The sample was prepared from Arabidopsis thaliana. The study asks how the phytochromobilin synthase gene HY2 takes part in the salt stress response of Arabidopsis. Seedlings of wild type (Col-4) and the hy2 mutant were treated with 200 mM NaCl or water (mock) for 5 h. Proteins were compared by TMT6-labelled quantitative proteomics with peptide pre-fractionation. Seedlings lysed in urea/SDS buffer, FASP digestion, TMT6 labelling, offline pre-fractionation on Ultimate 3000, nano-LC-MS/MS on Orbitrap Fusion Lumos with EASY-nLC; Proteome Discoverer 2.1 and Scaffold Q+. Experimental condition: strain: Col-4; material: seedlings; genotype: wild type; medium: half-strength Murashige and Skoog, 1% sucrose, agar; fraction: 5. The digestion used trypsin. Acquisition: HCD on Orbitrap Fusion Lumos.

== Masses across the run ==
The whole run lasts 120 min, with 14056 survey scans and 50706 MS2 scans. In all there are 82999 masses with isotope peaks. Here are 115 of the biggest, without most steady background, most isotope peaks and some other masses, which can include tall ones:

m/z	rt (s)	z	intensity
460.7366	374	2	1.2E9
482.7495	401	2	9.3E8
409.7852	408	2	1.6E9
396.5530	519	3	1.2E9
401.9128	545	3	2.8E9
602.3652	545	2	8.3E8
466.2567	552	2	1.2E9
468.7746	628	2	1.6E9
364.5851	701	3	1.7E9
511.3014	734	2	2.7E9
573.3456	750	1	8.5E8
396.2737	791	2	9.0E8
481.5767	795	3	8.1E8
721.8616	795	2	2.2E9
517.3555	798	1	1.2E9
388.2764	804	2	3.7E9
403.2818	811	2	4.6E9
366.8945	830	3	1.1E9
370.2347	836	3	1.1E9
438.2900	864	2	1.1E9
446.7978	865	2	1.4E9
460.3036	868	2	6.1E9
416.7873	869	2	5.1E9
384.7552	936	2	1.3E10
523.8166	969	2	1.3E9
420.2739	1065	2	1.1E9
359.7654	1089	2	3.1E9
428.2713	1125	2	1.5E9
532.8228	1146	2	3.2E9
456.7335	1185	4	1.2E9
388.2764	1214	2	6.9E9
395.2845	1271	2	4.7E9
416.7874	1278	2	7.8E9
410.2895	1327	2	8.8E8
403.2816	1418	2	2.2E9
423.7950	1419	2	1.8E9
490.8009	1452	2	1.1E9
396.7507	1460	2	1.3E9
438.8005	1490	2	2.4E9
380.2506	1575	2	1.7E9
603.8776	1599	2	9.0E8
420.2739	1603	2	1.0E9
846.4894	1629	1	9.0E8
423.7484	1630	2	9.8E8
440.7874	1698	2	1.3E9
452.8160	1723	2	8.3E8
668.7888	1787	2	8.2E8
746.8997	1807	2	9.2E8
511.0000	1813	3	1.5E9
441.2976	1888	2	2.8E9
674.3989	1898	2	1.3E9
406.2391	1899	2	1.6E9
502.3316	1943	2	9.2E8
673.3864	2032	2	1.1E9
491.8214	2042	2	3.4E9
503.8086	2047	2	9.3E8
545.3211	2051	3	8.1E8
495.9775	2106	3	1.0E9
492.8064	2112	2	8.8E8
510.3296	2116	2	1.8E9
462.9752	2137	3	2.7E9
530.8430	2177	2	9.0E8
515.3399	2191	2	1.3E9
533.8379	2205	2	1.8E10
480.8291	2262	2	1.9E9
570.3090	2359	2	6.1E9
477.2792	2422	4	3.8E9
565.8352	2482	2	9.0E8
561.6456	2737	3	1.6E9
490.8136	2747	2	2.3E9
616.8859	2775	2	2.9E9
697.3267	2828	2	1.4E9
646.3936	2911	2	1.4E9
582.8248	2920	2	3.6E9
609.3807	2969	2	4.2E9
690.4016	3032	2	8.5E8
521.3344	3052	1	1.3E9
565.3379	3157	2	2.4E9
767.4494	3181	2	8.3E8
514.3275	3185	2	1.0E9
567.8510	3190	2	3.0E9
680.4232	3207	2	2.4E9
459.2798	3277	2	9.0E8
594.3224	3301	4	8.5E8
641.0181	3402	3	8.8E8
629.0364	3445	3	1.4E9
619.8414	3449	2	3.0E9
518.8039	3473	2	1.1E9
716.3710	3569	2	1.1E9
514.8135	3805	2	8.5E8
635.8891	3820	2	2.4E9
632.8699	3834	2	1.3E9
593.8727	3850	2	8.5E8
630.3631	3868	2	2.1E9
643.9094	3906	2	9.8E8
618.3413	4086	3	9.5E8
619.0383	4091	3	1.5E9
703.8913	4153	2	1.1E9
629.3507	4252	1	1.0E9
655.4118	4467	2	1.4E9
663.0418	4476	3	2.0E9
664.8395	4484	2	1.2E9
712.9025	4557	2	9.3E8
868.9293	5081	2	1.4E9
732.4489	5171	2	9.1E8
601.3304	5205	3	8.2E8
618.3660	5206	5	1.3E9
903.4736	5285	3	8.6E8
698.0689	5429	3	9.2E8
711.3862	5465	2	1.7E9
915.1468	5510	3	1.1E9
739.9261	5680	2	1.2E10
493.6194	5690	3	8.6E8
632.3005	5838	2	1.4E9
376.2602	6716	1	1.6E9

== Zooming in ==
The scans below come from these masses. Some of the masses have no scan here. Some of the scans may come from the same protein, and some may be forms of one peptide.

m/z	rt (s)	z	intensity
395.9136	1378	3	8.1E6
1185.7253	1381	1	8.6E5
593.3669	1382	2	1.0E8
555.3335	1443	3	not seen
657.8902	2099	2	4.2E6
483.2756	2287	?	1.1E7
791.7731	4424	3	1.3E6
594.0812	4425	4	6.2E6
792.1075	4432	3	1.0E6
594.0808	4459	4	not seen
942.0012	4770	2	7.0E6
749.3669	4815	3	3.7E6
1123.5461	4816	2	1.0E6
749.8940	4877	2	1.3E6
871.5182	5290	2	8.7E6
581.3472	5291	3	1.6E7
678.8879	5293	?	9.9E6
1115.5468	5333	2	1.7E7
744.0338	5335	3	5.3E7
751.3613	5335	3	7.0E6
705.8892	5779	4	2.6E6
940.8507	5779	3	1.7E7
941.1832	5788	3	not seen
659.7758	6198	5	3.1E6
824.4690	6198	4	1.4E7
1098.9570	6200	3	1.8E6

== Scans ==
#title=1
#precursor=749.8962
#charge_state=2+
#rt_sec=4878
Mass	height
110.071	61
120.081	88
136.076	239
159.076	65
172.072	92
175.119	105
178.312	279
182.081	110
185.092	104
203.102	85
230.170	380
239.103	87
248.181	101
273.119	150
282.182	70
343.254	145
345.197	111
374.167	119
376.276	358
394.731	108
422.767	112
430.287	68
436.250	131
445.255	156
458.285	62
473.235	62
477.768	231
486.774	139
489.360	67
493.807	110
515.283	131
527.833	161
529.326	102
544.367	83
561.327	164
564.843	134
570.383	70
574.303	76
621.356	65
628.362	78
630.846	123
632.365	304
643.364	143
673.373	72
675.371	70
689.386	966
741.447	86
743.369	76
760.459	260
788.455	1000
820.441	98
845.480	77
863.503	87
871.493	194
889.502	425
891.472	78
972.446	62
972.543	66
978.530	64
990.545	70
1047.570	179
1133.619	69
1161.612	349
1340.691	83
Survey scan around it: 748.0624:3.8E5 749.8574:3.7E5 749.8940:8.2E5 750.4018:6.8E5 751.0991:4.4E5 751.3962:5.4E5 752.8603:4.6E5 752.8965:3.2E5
Annotation: b6 (788.46) | b5 (689.39) | b7 (889.50) | whole tag (230.17) | b10 (1161.61) | b4 (632.37) | a6 (760.46) | imm Y (136.08) | b7-H2O (871.49) | b9 (1047.57) | b3 (561.33) | int TGN (273.12) | b1 (343.25) | int TTGN (374.17) | y1 (182.08) | int TT-H2O (185.09) | int GN (172.07) | y2 (239.10) | int TT (203.10) | b8 (990.55) | a10 (1133.62) | b2 (430.29) | b8-H2O (972.54) | int TG (159.08)
Best match: (tmt)-ISMAGVTTGNVGY
ID confidence: 99%

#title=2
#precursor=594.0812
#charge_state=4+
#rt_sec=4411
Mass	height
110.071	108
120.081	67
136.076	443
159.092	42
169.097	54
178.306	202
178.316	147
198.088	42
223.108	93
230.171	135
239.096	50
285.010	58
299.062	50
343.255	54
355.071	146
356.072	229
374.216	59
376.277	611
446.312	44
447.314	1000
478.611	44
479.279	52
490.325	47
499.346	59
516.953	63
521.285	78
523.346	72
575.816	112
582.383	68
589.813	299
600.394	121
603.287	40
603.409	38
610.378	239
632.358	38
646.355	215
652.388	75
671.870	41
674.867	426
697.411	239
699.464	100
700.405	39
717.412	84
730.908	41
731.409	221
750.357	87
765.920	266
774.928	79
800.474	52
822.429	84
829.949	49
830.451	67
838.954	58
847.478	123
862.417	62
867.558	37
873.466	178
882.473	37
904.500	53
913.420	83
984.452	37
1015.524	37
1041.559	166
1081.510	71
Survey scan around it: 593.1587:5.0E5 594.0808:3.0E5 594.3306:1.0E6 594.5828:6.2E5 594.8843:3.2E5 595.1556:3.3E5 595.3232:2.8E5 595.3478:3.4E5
Annotation: y2 (447.31) | y1 (376.28) | imm Y (136.08) | b10++ (674.87) | b8++ (589.81) | b12-H2O++ (765.92) | y3 (610.38) | y4 (697.41) | b11++ (731.41) | b9++ (646.36) | b14-H2O++ (873.47) | b7 (1041.56) | whole tag (230.17) | b5 (847.48) | imm H (110.07) | b12++ (774.93) | b7++ (521.29) | imm F (120.08) | b13-H2O++ isotope (830.45) | b12+++ (516.95) | b13++ (838.95) | b1 (343.26) | b6 (904.50) | b13-H2O++ (829.95) | b2 (490.33) | b3 (603.41) | b14++ (882.47)
Best match: (tmt)-IFLEDGHHIGISQSYAK(tmt)
ID confidence: 99%

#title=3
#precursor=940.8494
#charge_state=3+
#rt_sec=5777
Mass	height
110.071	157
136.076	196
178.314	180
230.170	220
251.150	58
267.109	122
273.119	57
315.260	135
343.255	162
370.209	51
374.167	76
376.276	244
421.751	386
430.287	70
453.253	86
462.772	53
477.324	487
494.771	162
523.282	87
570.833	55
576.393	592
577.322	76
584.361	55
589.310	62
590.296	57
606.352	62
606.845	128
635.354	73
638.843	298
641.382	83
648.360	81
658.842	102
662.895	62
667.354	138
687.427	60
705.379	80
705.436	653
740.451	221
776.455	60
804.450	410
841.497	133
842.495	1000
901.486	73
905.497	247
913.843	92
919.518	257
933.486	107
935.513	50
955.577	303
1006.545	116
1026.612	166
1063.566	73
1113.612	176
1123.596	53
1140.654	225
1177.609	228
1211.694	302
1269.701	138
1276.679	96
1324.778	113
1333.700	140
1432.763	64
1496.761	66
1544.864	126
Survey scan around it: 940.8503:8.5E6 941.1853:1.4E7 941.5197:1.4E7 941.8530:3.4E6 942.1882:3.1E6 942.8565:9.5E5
Annotation: y5 (842.50) | y4 (705.44) | y3 (576.39) | y2 (477.32) | b6 (804.45) | y5++ (421.75) | y6 (955.58) | y9 (1211.69) | precursor-CH4SO+++ (919.52) | b7 (905.50) | y1 (376.28) | b10 (1177.61) | y8 (1140.65) | b6-CH4SO (740.45) | whole tag (230.17) | imm Y (136.08) | y20-H2O++ (1113.61) | y7 (1026.61) | b1 (343.26) | imm H (110.07) | b12 (1333.70) | b12-CH4SO (1269.70) | a1 (315.26) | b7-CH4SO (841.50) | y12 (1544.86) | int HE (267.11) | b8 (1006.55) | y10 (1324.78) | b11 (1276.68) | b5-CH4SO (641.38) | b4 (648.36) | b5 (705.38) | int TTGN (374.17) | b3 (577.32) | b9 (1063.57) | b2 (430.29) | b13 (1496.76) | b13-CH4SO (1432.76) | y9++ (606.35) | y10++ (662.90) | a6 (776.46) | y4-H2O (687.43) | int IH (251.15) | int TGN (273.12) | b4-CH4SO (584.36) | y8++ (570.83) | int LANA (370.21)
Best match: (tmt)-ISM(ox)AGVTTGNVGYLANAIHEVTK(tmt)
ID confidence: 99%

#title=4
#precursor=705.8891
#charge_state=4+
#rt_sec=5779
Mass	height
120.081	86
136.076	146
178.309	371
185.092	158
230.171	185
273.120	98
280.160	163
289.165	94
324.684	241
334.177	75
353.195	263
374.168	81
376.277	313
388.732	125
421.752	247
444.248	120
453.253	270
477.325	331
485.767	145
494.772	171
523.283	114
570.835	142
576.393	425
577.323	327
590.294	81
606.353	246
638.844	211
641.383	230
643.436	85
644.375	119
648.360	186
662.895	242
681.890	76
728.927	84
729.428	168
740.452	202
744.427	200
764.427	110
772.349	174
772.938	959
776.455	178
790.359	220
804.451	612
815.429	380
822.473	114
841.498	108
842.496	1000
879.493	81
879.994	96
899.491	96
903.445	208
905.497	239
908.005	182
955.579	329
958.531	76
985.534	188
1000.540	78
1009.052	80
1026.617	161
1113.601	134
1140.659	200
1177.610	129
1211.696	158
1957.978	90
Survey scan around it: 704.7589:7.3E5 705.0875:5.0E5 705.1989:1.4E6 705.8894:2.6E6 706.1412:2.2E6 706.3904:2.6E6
Same neutral mass as scan 3, at another charge and at about the same time. The peaks in common include that scan's y5++, y6, y7, y8, y8++, y9, y9++ and y10++.
Annotation: y5 (842.50) | y12++ (772.94) | b6 (804.45) | y3 (576.39) | y2 (477.33) | y6 (955.58) | b3 (577.32) | y1 (376.28) | y5++ (421.75) | y9++ (606.35) | y10++ (662.90) | b7 (905.50) | b5-CH4SO (641.38) | b6-CH4SO (740.45) | y8 (1140.66) | y11++ (744.43) | b4 (648.36) | whole tag (230.17) | y15++ (908.01) | a6 (776.46) | y7 (1026.62) | y9 (1211.70) | imm Y (136.08) | y8++ (570.84) | y20-H2O++ (1113.60) | b10 (1177.61) | y13++ (822.47) | y12-NH3++ (764.43) | b7-CH4SO (841.50) | int TGN (273.12) | y15-NH3++ (899.49) | y14++ isotope (879.99) | int TTGN (374.17) | y14++ (879.49) | y17++ (1009.05) | y17-NH3++ (1000.54) | y16++ (958.53) | int GYL (334.18)
Best match: (tmt)-ISM(ox)AGVTTGNVGYLANAIHEVTK(tmt)
ID confidence: 99%

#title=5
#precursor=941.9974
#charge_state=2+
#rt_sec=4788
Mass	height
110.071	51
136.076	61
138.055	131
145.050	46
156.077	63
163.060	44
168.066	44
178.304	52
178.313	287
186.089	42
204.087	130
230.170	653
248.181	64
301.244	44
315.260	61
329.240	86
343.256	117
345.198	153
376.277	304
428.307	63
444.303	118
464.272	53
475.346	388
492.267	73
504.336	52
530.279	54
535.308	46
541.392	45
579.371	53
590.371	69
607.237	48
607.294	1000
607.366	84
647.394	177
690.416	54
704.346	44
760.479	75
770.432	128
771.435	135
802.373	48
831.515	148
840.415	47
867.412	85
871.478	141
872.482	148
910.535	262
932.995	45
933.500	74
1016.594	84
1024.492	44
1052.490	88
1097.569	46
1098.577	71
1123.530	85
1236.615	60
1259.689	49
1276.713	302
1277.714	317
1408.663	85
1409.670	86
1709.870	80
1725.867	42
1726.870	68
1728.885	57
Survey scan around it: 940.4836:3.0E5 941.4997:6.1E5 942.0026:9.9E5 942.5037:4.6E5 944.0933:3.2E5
Annotation: b3 (607.29) | whole tag (230.17) | y2 (475.35) | y10 isotope (1277.71) | y1 (376.28) | y10 (1276.71) | y4 (647.39) | b1 (345.20) | y6 (831.52) | b7 (1052.49) | b11 isotope (1409.67) | b5 (867.41) | b8 (1123.53) | b11 (1408.66) | y8 (1016.59) | y5 (760.48) | precursor-H2O++ isotope (933.50) | b2 (492.27) | y3 (590.37) | imm Y (136.08) | b9 (1236.62) | a2 (464.27) | y10-NH3 (1259.69) | precursor-H2O++ (933.00) | a7 (1024.49) | b4 (704.35) | int GQ (186.09)
Best match: (tmt)-DFDPYGQAIGDVK(tmt)
ID confidence: 90%

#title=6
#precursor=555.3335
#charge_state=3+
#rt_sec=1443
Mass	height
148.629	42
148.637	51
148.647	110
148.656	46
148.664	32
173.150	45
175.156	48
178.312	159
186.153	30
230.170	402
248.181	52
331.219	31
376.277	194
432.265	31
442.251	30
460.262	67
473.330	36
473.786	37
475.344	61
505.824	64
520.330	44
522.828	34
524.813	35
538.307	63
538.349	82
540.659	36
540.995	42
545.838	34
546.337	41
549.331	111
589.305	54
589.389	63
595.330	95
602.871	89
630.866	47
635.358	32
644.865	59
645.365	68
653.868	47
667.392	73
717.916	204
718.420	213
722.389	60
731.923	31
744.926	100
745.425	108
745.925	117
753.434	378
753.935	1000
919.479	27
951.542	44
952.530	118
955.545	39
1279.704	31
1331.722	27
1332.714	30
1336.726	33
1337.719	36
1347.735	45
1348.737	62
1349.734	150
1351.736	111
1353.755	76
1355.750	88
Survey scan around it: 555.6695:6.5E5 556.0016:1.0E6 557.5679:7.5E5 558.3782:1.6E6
Annotation: whole tag (230.17) | y1 (376.28) | precursor-H2O+++ (549.33) | b6++ (595.33) | y6++ (602.87) | y5++ (538.35) | y7++ (667.39) | b7++ isotope (645.37) | b2 (460.26) | y3 (589.39) | b5++ (538.31) | y2 (475.34) | b7++ (644.87) | b3 (589.31) | b4++ (473.79) | b1 (331.22) | a2 (432.27) | b2-H2O (442.25)
Best match: (tmt)-TEEK(tmt)ENVK(tmt)
ID confidence: 99%

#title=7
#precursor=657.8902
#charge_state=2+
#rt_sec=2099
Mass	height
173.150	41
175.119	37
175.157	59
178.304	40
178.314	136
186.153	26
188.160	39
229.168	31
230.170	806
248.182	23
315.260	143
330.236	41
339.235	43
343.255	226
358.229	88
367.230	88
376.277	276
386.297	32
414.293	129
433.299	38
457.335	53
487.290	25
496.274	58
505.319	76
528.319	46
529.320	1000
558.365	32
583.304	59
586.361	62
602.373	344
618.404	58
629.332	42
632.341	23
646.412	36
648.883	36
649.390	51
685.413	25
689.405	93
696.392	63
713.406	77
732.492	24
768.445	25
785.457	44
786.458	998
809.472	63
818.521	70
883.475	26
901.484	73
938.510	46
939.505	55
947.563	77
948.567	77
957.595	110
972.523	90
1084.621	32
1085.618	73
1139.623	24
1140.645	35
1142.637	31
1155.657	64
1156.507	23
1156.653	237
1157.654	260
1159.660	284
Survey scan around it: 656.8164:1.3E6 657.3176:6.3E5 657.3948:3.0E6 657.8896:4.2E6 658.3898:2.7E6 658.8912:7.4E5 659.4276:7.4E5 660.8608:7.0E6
Annotation: b3 (529.32) | y5 (786.46) | whole tag (230.17) | y3 (602.37) | y1 (376.28) | b1 (343.26) | a1 (315.26) | b2 (414.29) | y4 (689.41) | y7 (972.52) | b5 (713.41) | y2 (505.32) | y6 (901.48) | b7 (939.51) | precursor-H2O++ isotope (649.39) | precursor-H2O++ (648.88) | a2 (386.30) | y6-H2O (883.48) | y5-H2O (768.45) | a5 (685.41)
Best match: (tmt)-LADPSPEK(tmt)
ID confidence: 99%

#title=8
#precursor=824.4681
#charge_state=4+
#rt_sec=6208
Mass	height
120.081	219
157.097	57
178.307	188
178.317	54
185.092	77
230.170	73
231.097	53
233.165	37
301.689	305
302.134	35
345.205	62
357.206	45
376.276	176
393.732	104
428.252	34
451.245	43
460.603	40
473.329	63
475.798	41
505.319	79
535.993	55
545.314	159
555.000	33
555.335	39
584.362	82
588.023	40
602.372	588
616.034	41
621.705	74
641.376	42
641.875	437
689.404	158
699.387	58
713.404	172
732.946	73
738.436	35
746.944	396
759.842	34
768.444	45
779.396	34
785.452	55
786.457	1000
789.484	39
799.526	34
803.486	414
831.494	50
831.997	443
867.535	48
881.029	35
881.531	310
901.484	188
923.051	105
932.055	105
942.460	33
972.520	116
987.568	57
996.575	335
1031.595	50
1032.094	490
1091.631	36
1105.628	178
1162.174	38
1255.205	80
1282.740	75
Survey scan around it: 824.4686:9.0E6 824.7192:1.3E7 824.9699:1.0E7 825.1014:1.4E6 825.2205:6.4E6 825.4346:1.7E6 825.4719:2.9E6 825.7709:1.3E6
Compared with scan 7, the neutral mass is about 1980.08 Da heavier. Recurring here: that scan's y1, y2, y3, y4, y5, y6 and y7.
Annotation: y5 (786.46) | y3 (602.37) | b16++ (1032.09) | b12++ (832.00) | b8++ (641.88) | b11++ (803.49) | b10++ (746.94) | b15++ (996.58) | b13++ (881.53) | y3++ (301.69) | imm F (120.08) | y6 (901.48) | b17++ (1105.63) | y1 (376.28) | b5 (713.40) | b3 (545.31) | y4 (689.40) | y7 (972.52) | b14++ (932.06) | b14-H2O++ (923.05) | y5++ (393.73) | b7++ (584.36) | b20++ (1255.21) | y2 (505.32) | int PS (185.09) | b8 (1282.74) | whole tag (230.17) | y4++ (345.21) | int GV (157.10) | b15-H2O++ (987.57) | int TE (231.10) | y5-H2O (768.44) | y6++ (451.25) | b18++ (1162.17) | int TEA (302.13) | b10-NH3++ (738.44)
Best match: (tmt)-SVEPAPK(tmt)DPILGVTEAFLADPSPEK(tmt)
ID confidence: 99%

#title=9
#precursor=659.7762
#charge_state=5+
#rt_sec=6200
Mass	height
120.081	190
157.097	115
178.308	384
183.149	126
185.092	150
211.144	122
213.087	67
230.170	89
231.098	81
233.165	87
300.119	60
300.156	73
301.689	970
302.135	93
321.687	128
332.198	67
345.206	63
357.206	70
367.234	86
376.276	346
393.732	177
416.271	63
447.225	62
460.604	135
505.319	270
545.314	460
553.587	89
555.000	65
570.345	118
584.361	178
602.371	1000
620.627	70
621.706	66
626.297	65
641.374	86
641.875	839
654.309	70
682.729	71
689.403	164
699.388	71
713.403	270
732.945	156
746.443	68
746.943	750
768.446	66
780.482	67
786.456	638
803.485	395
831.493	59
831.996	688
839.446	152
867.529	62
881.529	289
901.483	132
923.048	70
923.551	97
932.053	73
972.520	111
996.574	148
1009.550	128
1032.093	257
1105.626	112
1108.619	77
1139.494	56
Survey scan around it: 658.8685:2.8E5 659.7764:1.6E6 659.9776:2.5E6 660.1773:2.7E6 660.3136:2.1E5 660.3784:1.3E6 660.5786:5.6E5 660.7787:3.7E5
Same neutral mass as scan 8, at another charge and at about the same time. Shared peaks include that scan's y3, y3++, y4, y4++, y5, y5++, y6 and y7.
Annotation: y3 (602.37) | y3++ (301.69) | b8++ (641.88) | b10++ (746.94) | b12++ (832.00) | y5 (786.46) | b3 (545.31) | b11++ (803.49) | y1 (376.28) | b13++ (881.53) | b5 (713.40) | y2 (505.32) | b16++ (1032.09) | imm F (120.08) | b7++ (584.36) | y5++ (393.73) | y4 (689.40) | int PS (185.09) | b15++ (996.57) | y6 (901.48) | int PI-CO (183.15) | int PI (211.14) | int PK(tmt)D (570.35) | int GV (157.10) | b17++ (1105.63) | y7 (972.52) | b14-H2O++ isotope (923.55) | int TEA (302.14) | whole tag (230.17) | int TE (231.10) | b14++ (932.05) | int LAD (300.16) | b14-H2O++ (923.05) | int PK(tmt)DPI (780.48) | int AFL (332.20) | int DP (213.09) | y5-H2O (768.45) | y4++ (345.21) | b2 (416.27) | int FLAD (447.23) | int DPS (300.12)
Best match: (tmt)-SVEPAPK(tmt)DPILGVTEAFLADPSPEK(tmt)
ID confidence: 99%

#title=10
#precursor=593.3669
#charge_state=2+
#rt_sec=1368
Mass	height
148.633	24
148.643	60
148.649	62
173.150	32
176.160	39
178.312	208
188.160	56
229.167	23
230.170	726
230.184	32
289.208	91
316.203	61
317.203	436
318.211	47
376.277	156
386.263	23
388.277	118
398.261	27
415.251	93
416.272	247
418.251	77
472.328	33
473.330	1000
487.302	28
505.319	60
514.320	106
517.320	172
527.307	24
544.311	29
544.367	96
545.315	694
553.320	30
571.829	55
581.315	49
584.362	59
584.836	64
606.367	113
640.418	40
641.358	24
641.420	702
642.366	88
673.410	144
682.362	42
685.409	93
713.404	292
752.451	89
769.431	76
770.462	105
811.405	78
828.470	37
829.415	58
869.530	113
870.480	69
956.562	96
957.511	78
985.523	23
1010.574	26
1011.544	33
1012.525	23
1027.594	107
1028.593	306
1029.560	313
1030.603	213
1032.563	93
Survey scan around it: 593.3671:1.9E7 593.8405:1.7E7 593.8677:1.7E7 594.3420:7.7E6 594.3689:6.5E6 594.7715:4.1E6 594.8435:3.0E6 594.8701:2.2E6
Against scan 8, the neutral mass is about 2109.12 Da lighter. The peaks in common include that scan's b3, b5 and y1.
Annotation: y2 (473.33) | whole tag (230.17) | y4 (641.42) | b3 (545.32) | b1 (317.20) | b5 (713.40) | b2 (416.27) | a3 (517.32) | y1 (376.28) | a2 (388.28) | y6 (869.53) | y5 (770.46) | y3 (544.37) | a5 (685.41) | a1 (289.21) | y5-H2O (752.45) | b4 (642.37) | precursor-H2O++ (584.36) | b2-H2O (398.26) | b3-H2O (527.31)
Best match: (tmt)-SVEPAPK(tmt)
ID confidence: 99%

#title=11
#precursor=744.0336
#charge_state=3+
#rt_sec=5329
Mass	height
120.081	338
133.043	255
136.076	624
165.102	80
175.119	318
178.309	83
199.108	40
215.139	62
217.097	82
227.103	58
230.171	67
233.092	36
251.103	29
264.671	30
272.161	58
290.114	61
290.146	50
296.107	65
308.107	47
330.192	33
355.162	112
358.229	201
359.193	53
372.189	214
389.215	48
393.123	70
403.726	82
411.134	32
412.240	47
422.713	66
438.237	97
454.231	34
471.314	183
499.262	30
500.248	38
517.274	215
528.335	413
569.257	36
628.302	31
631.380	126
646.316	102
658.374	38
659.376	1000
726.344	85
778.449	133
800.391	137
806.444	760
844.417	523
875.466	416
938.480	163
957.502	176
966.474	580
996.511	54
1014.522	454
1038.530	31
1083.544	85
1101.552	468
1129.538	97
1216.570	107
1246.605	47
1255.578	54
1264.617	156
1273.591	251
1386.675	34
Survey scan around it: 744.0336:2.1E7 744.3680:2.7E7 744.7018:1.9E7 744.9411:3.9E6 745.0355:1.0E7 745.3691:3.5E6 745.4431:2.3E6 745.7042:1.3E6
Annotation: b4 (659.38) | b5 (806.44) | imm Y (136.08) | b6 (966.47) | y7 (844.42) | y10 (1101.55) | y9 (1014.52) | b3 (528.34) | imm F (120.08) | y1 (175.12) | imm C(cam) (133.04) | b9 (1273.59) | y4 (517.27) | y6++ (372.19) | b1 (358.23) | b2 (471.31) | y8 (957.50) | a6 (938.48) | y11 (1264.62) | a5 (778.45) | a4 (631.38) | int PEQ (355.16) | b8 (1216.57) | y5 (646.32) | b7 (1129.54) | y10-H2O (1083.54) | y6-NH3 (726.34) | int C(cam)YS-H2O (393.12) | whole tag (230.17) | y7++ (422.71) | int LT (215.14) | int PE (227.10) | int GLT (272.16) | y9-H2O (996.51) | b9-H2O (1255.58) | int SGLT (359.19) | y2 (290.15) | y3 (389.22) | y11-H2O (1246.61) | int FC(cam) (308.11) | int TP (199.11) | y4-NH3 (500.25) | int YS-H2O (233.09) | int PEQVD (569.26) | int PEQV (454.23) | b10 (1386.68) | int C(cam)YS (411.13) | y5-H2O (628.30) | y4-H2O (499.26) | int YS (251.10)
Best match: (tmt)-QIGMFC(cam)YSGLTPEQVDR
ID confidence: 99%

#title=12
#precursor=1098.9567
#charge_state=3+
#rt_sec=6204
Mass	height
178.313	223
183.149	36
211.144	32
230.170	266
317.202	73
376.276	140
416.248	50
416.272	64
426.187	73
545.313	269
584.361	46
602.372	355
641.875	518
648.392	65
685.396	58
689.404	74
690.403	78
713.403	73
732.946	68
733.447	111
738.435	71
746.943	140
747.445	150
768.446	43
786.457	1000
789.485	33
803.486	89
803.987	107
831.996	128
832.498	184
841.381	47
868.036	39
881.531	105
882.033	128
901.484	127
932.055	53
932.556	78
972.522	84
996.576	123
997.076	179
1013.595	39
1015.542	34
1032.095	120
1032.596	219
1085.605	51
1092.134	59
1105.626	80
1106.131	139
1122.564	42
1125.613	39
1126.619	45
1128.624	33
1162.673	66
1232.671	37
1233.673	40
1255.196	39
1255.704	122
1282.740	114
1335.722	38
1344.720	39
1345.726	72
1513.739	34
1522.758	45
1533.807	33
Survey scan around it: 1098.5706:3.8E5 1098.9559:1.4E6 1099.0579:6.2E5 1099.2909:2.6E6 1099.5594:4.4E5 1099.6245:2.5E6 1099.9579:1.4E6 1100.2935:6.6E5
The same neutral mass as scan 9, in a different charge state and at about the same time. The peaks in common include scan 9's b16++, b17++, y1, y3, y4, y5, y6 and y7.
Annotation: y5 (786.46) | b8++ (641.88) | y3 (602.37) | b3 (545.31) | whole tag (230.17) | b16++ isotope (1032.60) | b12++ isotope (832.50) | b15++ isotope (997.08) | b10++ isotope (747.45) | b10++ (746.94) | y1 (376.28) | b17++ isotope (1106.13) | b12++ (832.00) | b13++ isotope (882.03) | y6 (901.48) | b15++ (996.58) | b16++ (1032.10) | b8 (1282.74) | b11++ isotope (803.99) | b13++ (881.53) | b11++ (803.49) | y7 (972.52) | b17++ (1105.63) | b14++ isotope (932.56) | b9++ (690.40) | y4 (689.40) | b5 (713.40) | b1 (317.20) | b10-NH3++ (738.44) | b2 (416.27) | b14++ (932.06) | y8 (1085.61) | b7++ (584.36) | y5-H2O (768.45) | y9 isotope (1233.67) | b20++ (1255.20) | y9 (1232.67) | int PI-CO (183.15) | y12 (1533.81) | int PI (211.14)
Best match: (tmt)-SVEPAPK(tmt)DPILGVTEAFLADPSPEK(tmt)
ID confidence: 99%

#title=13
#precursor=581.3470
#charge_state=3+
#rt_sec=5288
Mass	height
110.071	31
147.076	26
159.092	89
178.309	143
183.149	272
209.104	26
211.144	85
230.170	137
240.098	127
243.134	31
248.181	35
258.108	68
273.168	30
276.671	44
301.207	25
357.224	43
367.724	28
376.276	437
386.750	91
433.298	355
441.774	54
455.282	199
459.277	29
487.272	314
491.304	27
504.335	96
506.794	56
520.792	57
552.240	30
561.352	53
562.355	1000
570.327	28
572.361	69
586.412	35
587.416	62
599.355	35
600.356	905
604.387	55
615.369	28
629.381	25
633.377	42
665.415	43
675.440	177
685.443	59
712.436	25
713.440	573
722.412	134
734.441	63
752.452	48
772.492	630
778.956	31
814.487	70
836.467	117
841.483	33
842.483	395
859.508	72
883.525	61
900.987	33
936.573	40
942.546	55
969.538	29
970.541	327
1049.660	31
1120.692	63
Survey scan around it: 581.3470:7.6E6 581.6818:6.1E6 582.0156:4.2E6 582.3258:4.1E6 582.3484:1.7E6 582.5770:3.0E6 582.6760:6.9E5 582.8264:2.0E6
Annotation: y2 (562.36) | b4 (600.36) | y4 (772.49) | b5 (713.44) | y1 (376.28) | b6 (842.48) | b7 (970.54) | b3 (487.27) | int PI-CO (183.15) | y3 (675.44) | whole tag (230.17) | int EQ-H2O (240.10) | y4++ (386.75) | imm W (159.09) | int PI (211.14) | a6 (814.49) | a4 (572.36) | int EQ (258.11) | y5-NH3 (883.53) | a5 (685.44) | a7 (942.55) | int EL (243.13) | y2-NH3++ (273.17) | a3 (459.28) | b1 (301.21)
Best match: (tmt)-AGELIEQPIWK(tmt)
ID confidence: 99%

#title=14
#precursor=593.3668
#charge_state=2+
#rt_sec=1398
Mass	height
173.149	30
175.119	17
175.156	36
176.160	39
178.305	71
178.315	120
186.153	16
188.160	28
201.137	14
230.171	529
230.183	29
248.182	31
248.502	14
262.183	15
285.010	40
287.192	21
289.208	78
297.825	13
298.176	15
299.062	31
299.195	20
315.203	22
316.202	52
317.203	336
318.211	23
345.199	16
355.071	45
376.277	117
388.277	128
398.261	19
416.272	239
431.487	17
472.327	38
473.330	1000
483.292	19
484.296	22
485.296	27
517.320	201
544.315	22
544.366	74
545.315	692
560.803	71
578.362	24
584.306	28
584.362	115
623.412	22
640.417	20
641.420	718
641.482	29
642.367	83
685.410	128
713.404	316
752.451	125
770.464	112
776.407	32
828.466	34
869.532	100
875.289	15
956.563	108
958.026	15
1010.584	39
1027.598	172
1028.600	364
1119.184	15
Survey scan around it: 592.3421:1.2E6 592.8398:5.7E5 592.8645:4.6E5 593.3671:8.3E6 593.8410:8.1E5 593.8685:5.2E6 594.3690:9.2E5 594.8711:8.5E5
The same precursor as scan 10. The peaks in common include scan 10's b4, b5, y1, y2, y3, y4, y5 and y6.
Annotation: y2 (473.33) | y4 (641.42) | b3 (545.32) | whole tag (230.17) | b1 (317.20) | b5 (713.40) | b2 (416.27) | a3 (517.32) | a5 (685.41) | a2 (388.28) | y5-H2O (752.45) | y1 (376.28) | precursor-H2O++ (584.36) | y5 (770.46) | y6 (869.53) | b4 (642.37) | a1 (289.21) | y3 (544.37) | y4-H2O (623.41) | b2-H2O (398.26)
Best match: (tmt)-SVEPAPK(tmt)
ID confidence: 99%

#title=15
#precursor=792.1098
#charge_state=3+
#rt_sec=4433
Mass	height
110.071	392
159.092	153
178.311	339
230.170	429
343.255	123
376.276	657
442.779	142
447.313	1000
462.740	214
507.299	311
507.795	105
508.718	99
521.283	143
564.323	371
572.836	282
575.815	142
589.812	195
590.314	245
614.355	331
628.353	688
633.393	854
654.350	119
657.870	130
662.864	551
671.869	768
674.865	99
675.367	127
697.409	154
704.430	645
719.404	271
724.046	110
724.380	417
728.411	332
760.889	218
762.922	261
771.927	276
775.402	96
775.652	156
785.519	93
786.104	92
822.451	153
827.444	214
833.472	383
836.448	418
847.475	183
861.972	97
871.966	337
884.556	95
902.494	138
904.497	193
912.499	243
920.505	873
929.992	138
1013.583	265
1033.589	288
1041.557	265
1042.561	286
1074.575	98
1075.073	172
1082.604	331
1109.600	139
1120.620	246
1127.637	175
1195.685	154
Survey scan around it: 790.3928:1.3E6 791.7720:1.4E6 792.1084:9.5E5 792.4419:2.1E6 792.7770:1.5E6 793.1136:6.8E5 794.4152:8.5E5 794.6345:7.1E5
Annotation: y2 (447.31) | y1 (376.28) | whole tag (230.17) | imm H (110.07) | y8 (1082.60) | b7 isotope (1042.56) | b7 (1041.56) | b8++ isotope (590.31) | y6 (912.50) | b8++ (589.81) | b6 (904.50) | b5 (847.48) | y4 (697.41) | y9 (1195.69) | b7++ (521.28) | y10-H2O++ (657.87) | b10++ isotope (675.37) | b1 (343.26) | b10++ (674.87)
Best match: (tmt)-IFLEDGHHIGISQSYAK(tmt) as its M+1 isotope
ID confidence: 99%

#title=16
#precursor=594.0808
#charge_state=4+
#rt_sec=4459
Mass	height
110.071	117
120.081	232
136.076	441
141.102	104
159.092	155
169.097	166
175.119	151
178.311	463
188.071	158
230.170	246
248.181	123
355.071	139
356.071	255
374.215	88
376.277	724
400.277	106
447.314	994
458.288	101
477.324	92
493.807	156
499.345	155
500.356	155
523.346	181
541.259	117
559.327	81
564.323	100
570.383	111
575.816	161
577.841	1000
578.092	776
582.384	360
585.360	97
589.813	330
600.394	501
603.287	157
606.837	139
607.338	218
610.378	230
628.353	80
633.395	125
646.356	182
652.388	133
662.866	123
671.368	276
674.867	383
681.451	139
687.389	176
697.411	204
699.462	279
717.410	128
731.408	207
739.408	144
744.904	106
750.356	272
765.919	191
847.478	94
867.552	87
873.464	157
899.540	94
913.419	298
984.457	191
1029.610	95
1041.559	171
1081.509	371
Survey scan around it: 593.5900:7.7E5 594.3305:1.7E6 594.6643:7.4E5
The same precursor as scan 2. Shared peaks include scan 2's b8++, b9++, b10++, b11++, y1, y2, y3 and y4.
Annotation: y2 (447.31) | y1 (376.28) | imm Y (136.08) | b10++ (674.87) | b8++ (589.81) | whole tag (230.17) | imm F (120.08) | y3 (610.38) | b11++ (731.41) | y4 (697.41) | b12-H2O++ (765.92) | b9++ (646.36) | b7 (1041.56) | b14-H2O++ (873.46) | imm H (110.07) | b5 (847.48)
Best match: (tmt)-IFLEDGHHIGISQSYAK(tmt)
ID confidence: 99%

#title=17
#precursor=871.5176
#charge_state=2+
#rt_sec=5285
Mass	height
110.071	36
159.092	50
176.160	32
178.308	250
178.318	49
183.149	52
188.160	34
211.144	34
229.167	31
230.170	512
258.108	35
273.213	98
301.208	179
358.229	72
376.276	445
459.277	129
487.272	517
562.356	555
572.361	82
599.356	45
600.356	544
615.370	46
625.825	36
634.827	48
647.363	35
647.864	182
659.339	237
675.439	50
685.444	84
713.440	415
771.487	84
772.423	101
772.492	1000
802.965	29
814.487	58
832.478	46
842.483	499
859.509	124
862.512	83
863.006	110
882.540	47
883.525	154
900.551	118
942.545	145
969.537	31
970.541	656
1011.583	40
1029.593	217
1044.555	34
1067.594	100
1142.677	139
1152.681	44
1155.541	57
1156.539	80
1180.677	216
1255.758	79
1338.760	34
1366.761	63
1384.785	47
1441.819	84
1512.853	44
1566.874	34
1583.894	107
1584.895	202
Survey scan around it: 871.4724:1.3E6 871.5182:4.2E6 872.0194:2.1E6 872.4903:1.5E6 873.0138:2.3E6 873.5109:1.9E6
Same neutral mass as scan 13, at another charge and at about the same time. Shared peaks include scan 13's b4, b5, b6, b7, y1, y2, y3 and y4.
Annotation: y4 (772.49) | b7 (970.54) | y2 (562.36) | b4 (600.36) | b3 (487.27) | whole tag (230.17) | b6 (842.48) | y1 (376.28) | b5 (713.44) | y6 (1029.59) | b9 (1180.68) | b1 (301.21) | y5-NH3 (883.53) | a7 (942.55) | y7 (1142.68) | a3 (459.28) | y5 (900.55) | precursor-NH3++ (863.01) | b8 (1067.59) | a1 (273.21) | y10 (1441.82) | a5 (685.44) | precursor-H2O++ (862.51) | a4 (572.36) | y8 (1255.76) | b2 (358.23) | b10 (1366.76) | a6 (814.49) | int PI-CO (183.15) | y3 (675.44) | imm W (159.09) | a9 (1152.68) | y6-H2O (1011.58) | int EQ (258.11) | int PI (211.14) | a10 (1338.76)
Best match: (tmt)-AGELIEQPIWK(tmt)
ID confidence: 99%

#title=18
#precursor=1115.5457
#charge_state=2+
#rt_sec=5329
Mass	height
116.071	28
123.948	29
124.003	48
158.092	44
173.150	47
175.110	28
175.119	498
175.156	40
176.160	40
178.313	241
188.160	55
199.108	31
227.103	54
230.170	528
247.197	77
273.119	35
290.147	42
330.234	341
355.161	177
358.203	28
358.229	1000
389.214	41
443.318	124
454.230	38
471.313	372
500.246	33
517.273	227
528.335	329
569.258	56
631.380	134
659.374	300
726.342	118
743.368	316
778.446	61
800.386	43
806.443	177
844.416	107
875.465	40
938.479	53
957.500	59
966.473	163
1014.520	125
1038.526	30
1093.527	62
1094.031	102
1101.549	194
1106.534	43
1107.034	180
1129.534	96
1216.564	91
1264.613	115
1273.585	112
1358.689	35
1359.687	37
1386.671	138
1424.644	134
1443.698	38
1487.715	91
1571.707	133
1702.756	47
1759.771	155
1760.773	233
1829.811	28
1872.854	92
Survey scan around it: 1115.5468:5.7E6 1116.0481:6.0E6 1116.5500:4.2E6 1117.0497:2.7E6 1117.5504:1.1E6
The same neutral mass as scan 11, at another charge and at about the same time. The peaks in common include scan 11's y2, y3, y4, y7, y8, y9, y10 and y11.
Annotation: b1 (358.23) | whole tag (230.17) | y1 (175.12) | b2 (471.31) | a1 (330.23) | b3 (528.34) | y6 (743.37) | b4 (659.37) | y15 isotope (1760.77) | y4 (517.27) | y10 (1101.55) | precursor-NH3++ (1107.03) | b5 (806.44) | int PEQ (355.16) | b6 (966.47) | y15 (1759.77) | b10 (1386.67) | a4 (631.38) | y12 (1424.64) | y13 (1571.71) | y9 (1014.52) | a2 (443.32) | y6-NH3 (726.34) | y11 (1264.61) | b9 (1273.59) | y7 (844.42) | b7 (1129.53) | y16 (1872.85) | b11 (1487.72) | b8 (1216.56) | a5 (778.45) | y8 (957.50) | int PEQVD (569.26) | int PE (227.10) | a6 (938.48) | y14 (1702.76) | y1-NH3 (158.09) | precursor-H2O++ (1106.53) | y2 (290.15) | y3 (389.21) | int PEQV (454.23) | y2-NH3 (273.12) | y4-NH3 (500.25) | int TP (199.11)
Best match: (tmt)-QIGMFC(cam)YSGLTPEQVDR
ID confidence: 99%

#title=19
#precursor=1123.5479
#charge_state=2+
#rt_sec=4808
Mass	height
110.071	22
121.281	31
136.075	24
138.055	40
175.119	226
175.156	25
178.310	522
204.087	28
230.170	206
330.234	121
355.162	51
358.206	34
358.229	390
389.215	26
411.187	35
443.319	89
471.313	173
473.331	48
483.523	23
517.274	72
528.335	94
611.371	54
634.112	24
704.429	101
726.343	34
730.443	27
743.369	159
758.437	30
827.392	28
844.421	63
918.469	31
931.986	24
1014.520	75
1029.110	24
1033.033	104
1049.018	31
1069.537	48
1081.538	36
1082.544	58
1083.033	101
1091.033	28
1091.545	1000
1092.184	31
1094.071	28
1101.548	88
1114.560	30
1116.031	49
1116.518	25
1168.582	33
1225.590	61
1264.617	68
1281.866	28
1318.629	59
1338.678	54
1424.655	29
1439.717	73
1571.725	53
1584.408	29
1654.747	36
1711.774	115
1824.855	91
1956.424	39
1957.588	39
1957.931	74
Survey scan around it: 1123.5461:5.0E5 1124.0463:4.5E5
Against scan 11, this peptide measures about 16.00 Da heavier. Recurring here: that scan's b3, y1, y3, y4, y7, y9, y10 and y11.
Annotation: precursor-CH4SO++ (1091.55) | b1 (358.23) | y1 (175.12) | whole tag (230.17) | b2 (471.31) | y6 (743.37) | a1 (330.23) | y15-CH4SO (1711.77) | b3 (528.34) | y16-CH4SO (1824.86) | a2 (443.32) | y10 (1101.55) | y9 (1014.52) | b11-CH4SO (1439.72) | y4 (517.27) | y11 (1264.62) | y7 (844.42) | b9-CH4SO (1225.59) | b4-CH4SO (611.37) | b10-CH4SO (1338.68) | y13 (1571.73) | int PEQ (355.16) | b7-CH4SO (1081.54) | y14-CH4SO (1654.75) | y6-NH3 (726.34) | b6-CH4SO (918.47) | b5-CH4SO (758.44) | y12 (1424.66) | y7-NH3 (827.39) | y3 (389.22) | imm Y (136.08)
Best match: (tmt)-QIGM(ox)FC(cam)YSGLTPEQVDR
ID confidence: 99%

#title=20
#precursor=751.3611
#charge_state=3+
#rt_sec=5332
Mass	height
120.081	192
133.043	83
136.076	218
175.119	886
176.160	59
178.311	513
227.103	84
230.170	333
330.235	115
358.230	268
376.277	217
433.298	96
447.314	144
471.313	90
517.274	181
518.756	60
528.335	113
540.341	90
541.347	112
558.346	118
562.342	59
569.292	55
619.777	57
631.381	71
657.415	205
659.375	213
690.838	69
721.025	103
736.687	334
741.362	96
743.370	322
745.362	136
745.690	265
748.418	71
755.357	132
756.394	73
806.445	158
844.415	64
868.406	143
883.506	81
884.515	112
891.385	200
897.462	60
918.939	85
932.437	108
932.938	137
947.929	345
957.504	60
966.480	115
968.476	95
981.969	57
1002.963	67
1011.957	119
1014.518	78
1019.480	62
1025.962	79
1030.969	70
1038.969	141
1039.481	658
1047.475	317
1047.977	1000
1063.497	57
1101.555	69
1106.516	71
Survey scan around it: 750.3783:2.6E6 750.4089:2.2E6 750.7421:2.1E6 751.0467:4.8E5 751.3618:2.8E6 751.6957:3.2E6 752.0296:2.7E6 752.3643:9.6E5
Annotation: no ion series assigned
Best match: no peptide assigned

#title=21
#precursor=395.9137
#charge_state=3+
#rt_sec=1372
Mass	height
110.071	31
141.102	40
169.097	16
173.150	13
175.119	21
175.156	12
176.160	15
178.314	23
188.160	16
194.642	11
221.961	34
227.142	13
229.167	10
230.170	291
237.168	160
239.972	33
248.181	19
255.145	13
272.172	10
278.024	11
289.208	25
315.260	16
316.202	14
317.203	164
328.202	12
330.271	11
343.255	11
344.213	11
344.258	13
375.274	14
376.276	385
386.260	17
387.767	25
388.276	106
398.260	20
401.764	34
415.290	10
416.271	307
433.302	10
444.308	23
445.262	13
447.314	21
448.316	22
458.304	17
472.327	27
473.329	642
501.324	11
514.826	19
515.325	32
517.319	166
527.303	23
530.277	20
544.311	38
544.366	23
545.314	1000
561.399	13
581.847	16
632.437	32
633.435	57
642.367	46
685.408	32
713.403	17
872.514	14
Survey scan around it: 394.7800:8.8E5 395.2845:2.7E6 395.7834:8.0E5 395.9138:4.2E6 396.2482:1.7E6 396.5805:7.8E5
Same neutral mass as scan 10, in a different charge state and at about the same time. Recurring here: scan 10's b1, b2, b3, b4, b5, y1, y2 and y3.
Annotation: b3 (545.31) | y2 (473.33) | y1 (376.28) | b2 (416.27) | whole tag (230.17) | a3 (517.32) | b1 (317.20) | y2++ (237.17) | a2 (388.28) | b4 (642.37) | int PA-CO (141.10) | a5 (685.41) | a1 (289.21) | y3 (544.37) | b3-H2O (527.30) | b2-H2O (398.26) | b5 (713.40) | int PA (169.10)
Best match: (tmt)-SVEPAPK(tmt)
ID confidence: 99%

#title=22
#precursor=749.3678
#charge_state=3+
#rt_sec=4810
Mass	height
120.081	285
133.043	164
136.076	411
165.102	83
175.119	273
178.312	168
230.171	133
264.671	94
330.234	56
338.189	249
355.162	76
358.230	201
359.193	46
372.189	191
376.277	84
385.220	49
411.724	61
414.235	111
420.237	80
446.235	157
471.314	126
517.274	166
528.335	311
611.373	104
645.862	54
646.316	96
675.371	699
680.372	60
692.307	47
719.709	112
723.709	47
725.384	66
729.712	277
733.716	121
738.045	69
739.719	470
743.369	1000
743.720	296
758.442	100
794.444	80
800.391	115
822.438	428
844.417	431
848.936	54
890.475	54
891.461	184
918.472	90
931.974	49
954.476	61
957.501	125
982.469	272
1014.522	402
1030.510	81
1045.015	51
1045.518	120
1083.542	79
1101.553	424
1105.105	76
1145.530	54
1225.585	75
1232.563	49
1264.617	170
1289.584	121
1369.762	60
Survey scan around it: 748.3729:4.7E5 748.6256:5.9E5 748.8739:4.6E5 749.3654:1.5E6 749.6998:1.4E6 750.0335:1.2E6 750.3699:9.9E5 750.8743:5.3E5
Same neutral mass as scan 19, at another charge and at about the same time. Shared peaks include that scan's b3, y1, y4, y6, y7, y9, y10 and y11.
Annotation: y6 (743.37) | b4 (675.37) | y7 (844.42) | b5 (822.44) | y10 (1101.55) | imm Y (136.08) | y9 (1014.52) | b3 (528.34) | imm F (120.08) | y1 (175.12) | b6 (982.47) | b1 (358.23) | y6++ (372.19) | y11 (1264.62) | y4 (517.27) | imm C(cam) (133.04) | whole tag (230.17) | b2 (471.31) | y8 (957.50) | b9 (1289.58) | b4-CH4SO (611.37) | b5-CH4SO (758.44) | y5 (646.32) | b6-CH4SO (918.47) | a5 (794.44) | y10-H2O (1083.54) | int PEQ (355.16) | b9-CH4SO (1225.59) | a6 (954.48) | a1 (330.23) | b7 (1145.53) | b8 (1232.56) | int SGLT (359.19)
Best match: (tmt)-QIGM(ox)FC(cam)YSGLTPEQVDR
ID confidence: 99%

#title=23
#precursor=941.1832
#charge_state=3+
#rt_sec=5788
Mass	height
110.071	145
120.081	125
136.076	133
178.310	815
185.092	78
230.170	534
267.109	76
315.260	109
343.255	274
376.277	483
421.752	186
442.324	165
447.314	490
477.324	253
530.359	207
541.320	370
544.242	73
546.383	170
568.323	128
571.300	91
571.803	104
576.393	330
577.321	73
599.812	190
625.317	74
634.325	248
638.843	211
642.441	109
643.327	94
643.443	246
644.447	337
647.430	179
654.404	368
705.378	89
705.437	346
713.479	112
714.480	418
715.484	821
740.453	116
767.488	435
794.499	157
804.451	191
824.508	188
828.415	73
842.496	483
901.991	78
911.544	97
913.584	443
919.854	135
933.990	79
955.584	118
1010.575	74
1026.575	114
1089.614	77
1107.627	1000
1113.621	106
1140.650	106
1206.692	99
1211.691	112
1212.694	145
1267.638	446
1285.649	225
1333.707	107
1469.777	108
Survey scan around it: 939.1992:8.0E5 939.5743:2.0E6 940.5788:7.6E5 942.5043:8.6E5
Annotation: whole tag (230.17) | y1 (376.28) | y5 (842.50) | y4 (705.44) | y3 (576.39) | b1 (343.26) | y2 (477.32) | b6 (804.45) | y5++ (421.75) | imm H (110.07) | y9 isotope (1212.69) | imm Y (136.08) | y6 (955.58) | b6-CH4SO (740.45) | y9 (1211.69) | a1 (315.26) | b12 (1333.71) | y20-H2O++ (1113.62) | b5 (705.38) | b3 (577.32)
Best match: (tmt)-ISM(ox)AGVTTGNVGYLANAIHEVTK(tmt) as its M+1 isotope
ID confidence: 98%

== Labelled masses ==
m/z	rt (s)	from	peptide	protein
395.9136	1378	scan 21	(tmt)-SVEPAPK(tmt)	ASP1
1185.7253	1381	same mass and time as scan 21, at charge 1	(tmt)-SVEPAPK(tmt)	ASP1
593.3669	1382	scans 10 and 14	(tmt)-SVEPAPK(tmt)	ASP1
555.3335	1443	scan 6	(tmt)-TEEK(tmt)ENVK(tmt)	F1K23.12 (Q9SHQ0)
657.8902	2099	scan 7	(tmt)-LADPSPEK(tmt)	ASP1
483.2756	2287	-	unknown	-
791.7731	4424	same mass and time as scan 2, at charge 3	(tmt)-IFLEDGHHIGISQSYAK(tmt)	ASP1
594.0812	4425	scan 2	(tmt)-IFLEDGHHIGISQSYAK(tmt)	ASP1
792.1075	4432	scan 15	(tmt)-IFLEDGHHIGISQSYAK(tmt) as its M+1 isotope	ASP1
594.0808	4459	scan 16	(tmt)-IFLEDGHHIGISQSYAK(tmt)	ASP1
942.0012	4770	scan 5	(tmt)-DFDPYGQAIGDVK(tmt)	F1K23.12 (Q9SHQ0)
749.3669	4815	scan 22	(tmt)-QIGM(ox)FC(cam)YSGLTPEQVDR	ASP1
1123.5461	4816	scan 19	(tmt)-QIGM(ox)FC(cam)YSGLTPEQVDR	ASP1
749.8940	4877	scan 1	(tmt)-ISMAGVTTGNVGY	ASP1
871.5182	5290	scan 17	(tmt)-AGELIEQPIWK(tmt)	F1K23.12 (Q9SHQ0)
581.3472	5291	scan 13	(tmt)-AGELIEQPIWK(tmt)	F1K23.12 (Q9SHQ0)
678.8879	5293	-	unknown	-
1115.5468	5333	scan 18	(tmt)-QIGMFC(cam)YSGLTPEQVDR	ASP1
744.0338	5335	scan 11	(tmt)-QIGMFC(cam)YSGLTPEQVDR	ASP1
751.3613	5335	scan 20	unknown	-
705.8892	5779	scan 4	(tmt)-ISM(ox)AGVTTGNVGYLANAIHEVTK(tmt)	ASP1
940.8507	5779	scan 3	(tmt)-ISM(ox)AGVTTGNVGYLANAIHEVTK(tmt)	ASP1
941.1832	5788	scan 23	(tmt)-ISM(ox)AGVTTGNVGYLANAIHEVTK(tmt) as its M+1 isotope	ASP1
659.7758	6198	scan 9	(tmt)-SVEPAPK(tmt)DPILGVTEAFLADPSPEK(tmt)	ASP1
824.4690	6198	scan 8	(tmt)-SVEPAPK(tmt)DPILGVTEAFLADPSPEK(tmt)	ASP1
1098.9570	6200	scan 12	(tmt)-SVEPAPK(tmt)DPILGVTEAFLADPSPEK(tmt)	ASP1

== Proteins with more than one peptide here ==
- Scans 1, 2, 3, 4, 7, 8, 9, 10, 11, 12, 14, 15, 16, 18, 19, 21, 22 and 23: 7 peptides of Aspartate aminotransferase, mitochondrial (ASP1, P46643). These scans cover residues 35-59, 261-277, 375-391 and 406-428 of its 430 residues.
- Scans 5, 6, 13 and 17: 3 peptides of F1K23.12 (Q9SHQ0). These scans cover residues 219-231, 277-284 and 317-327 of its 480 residues.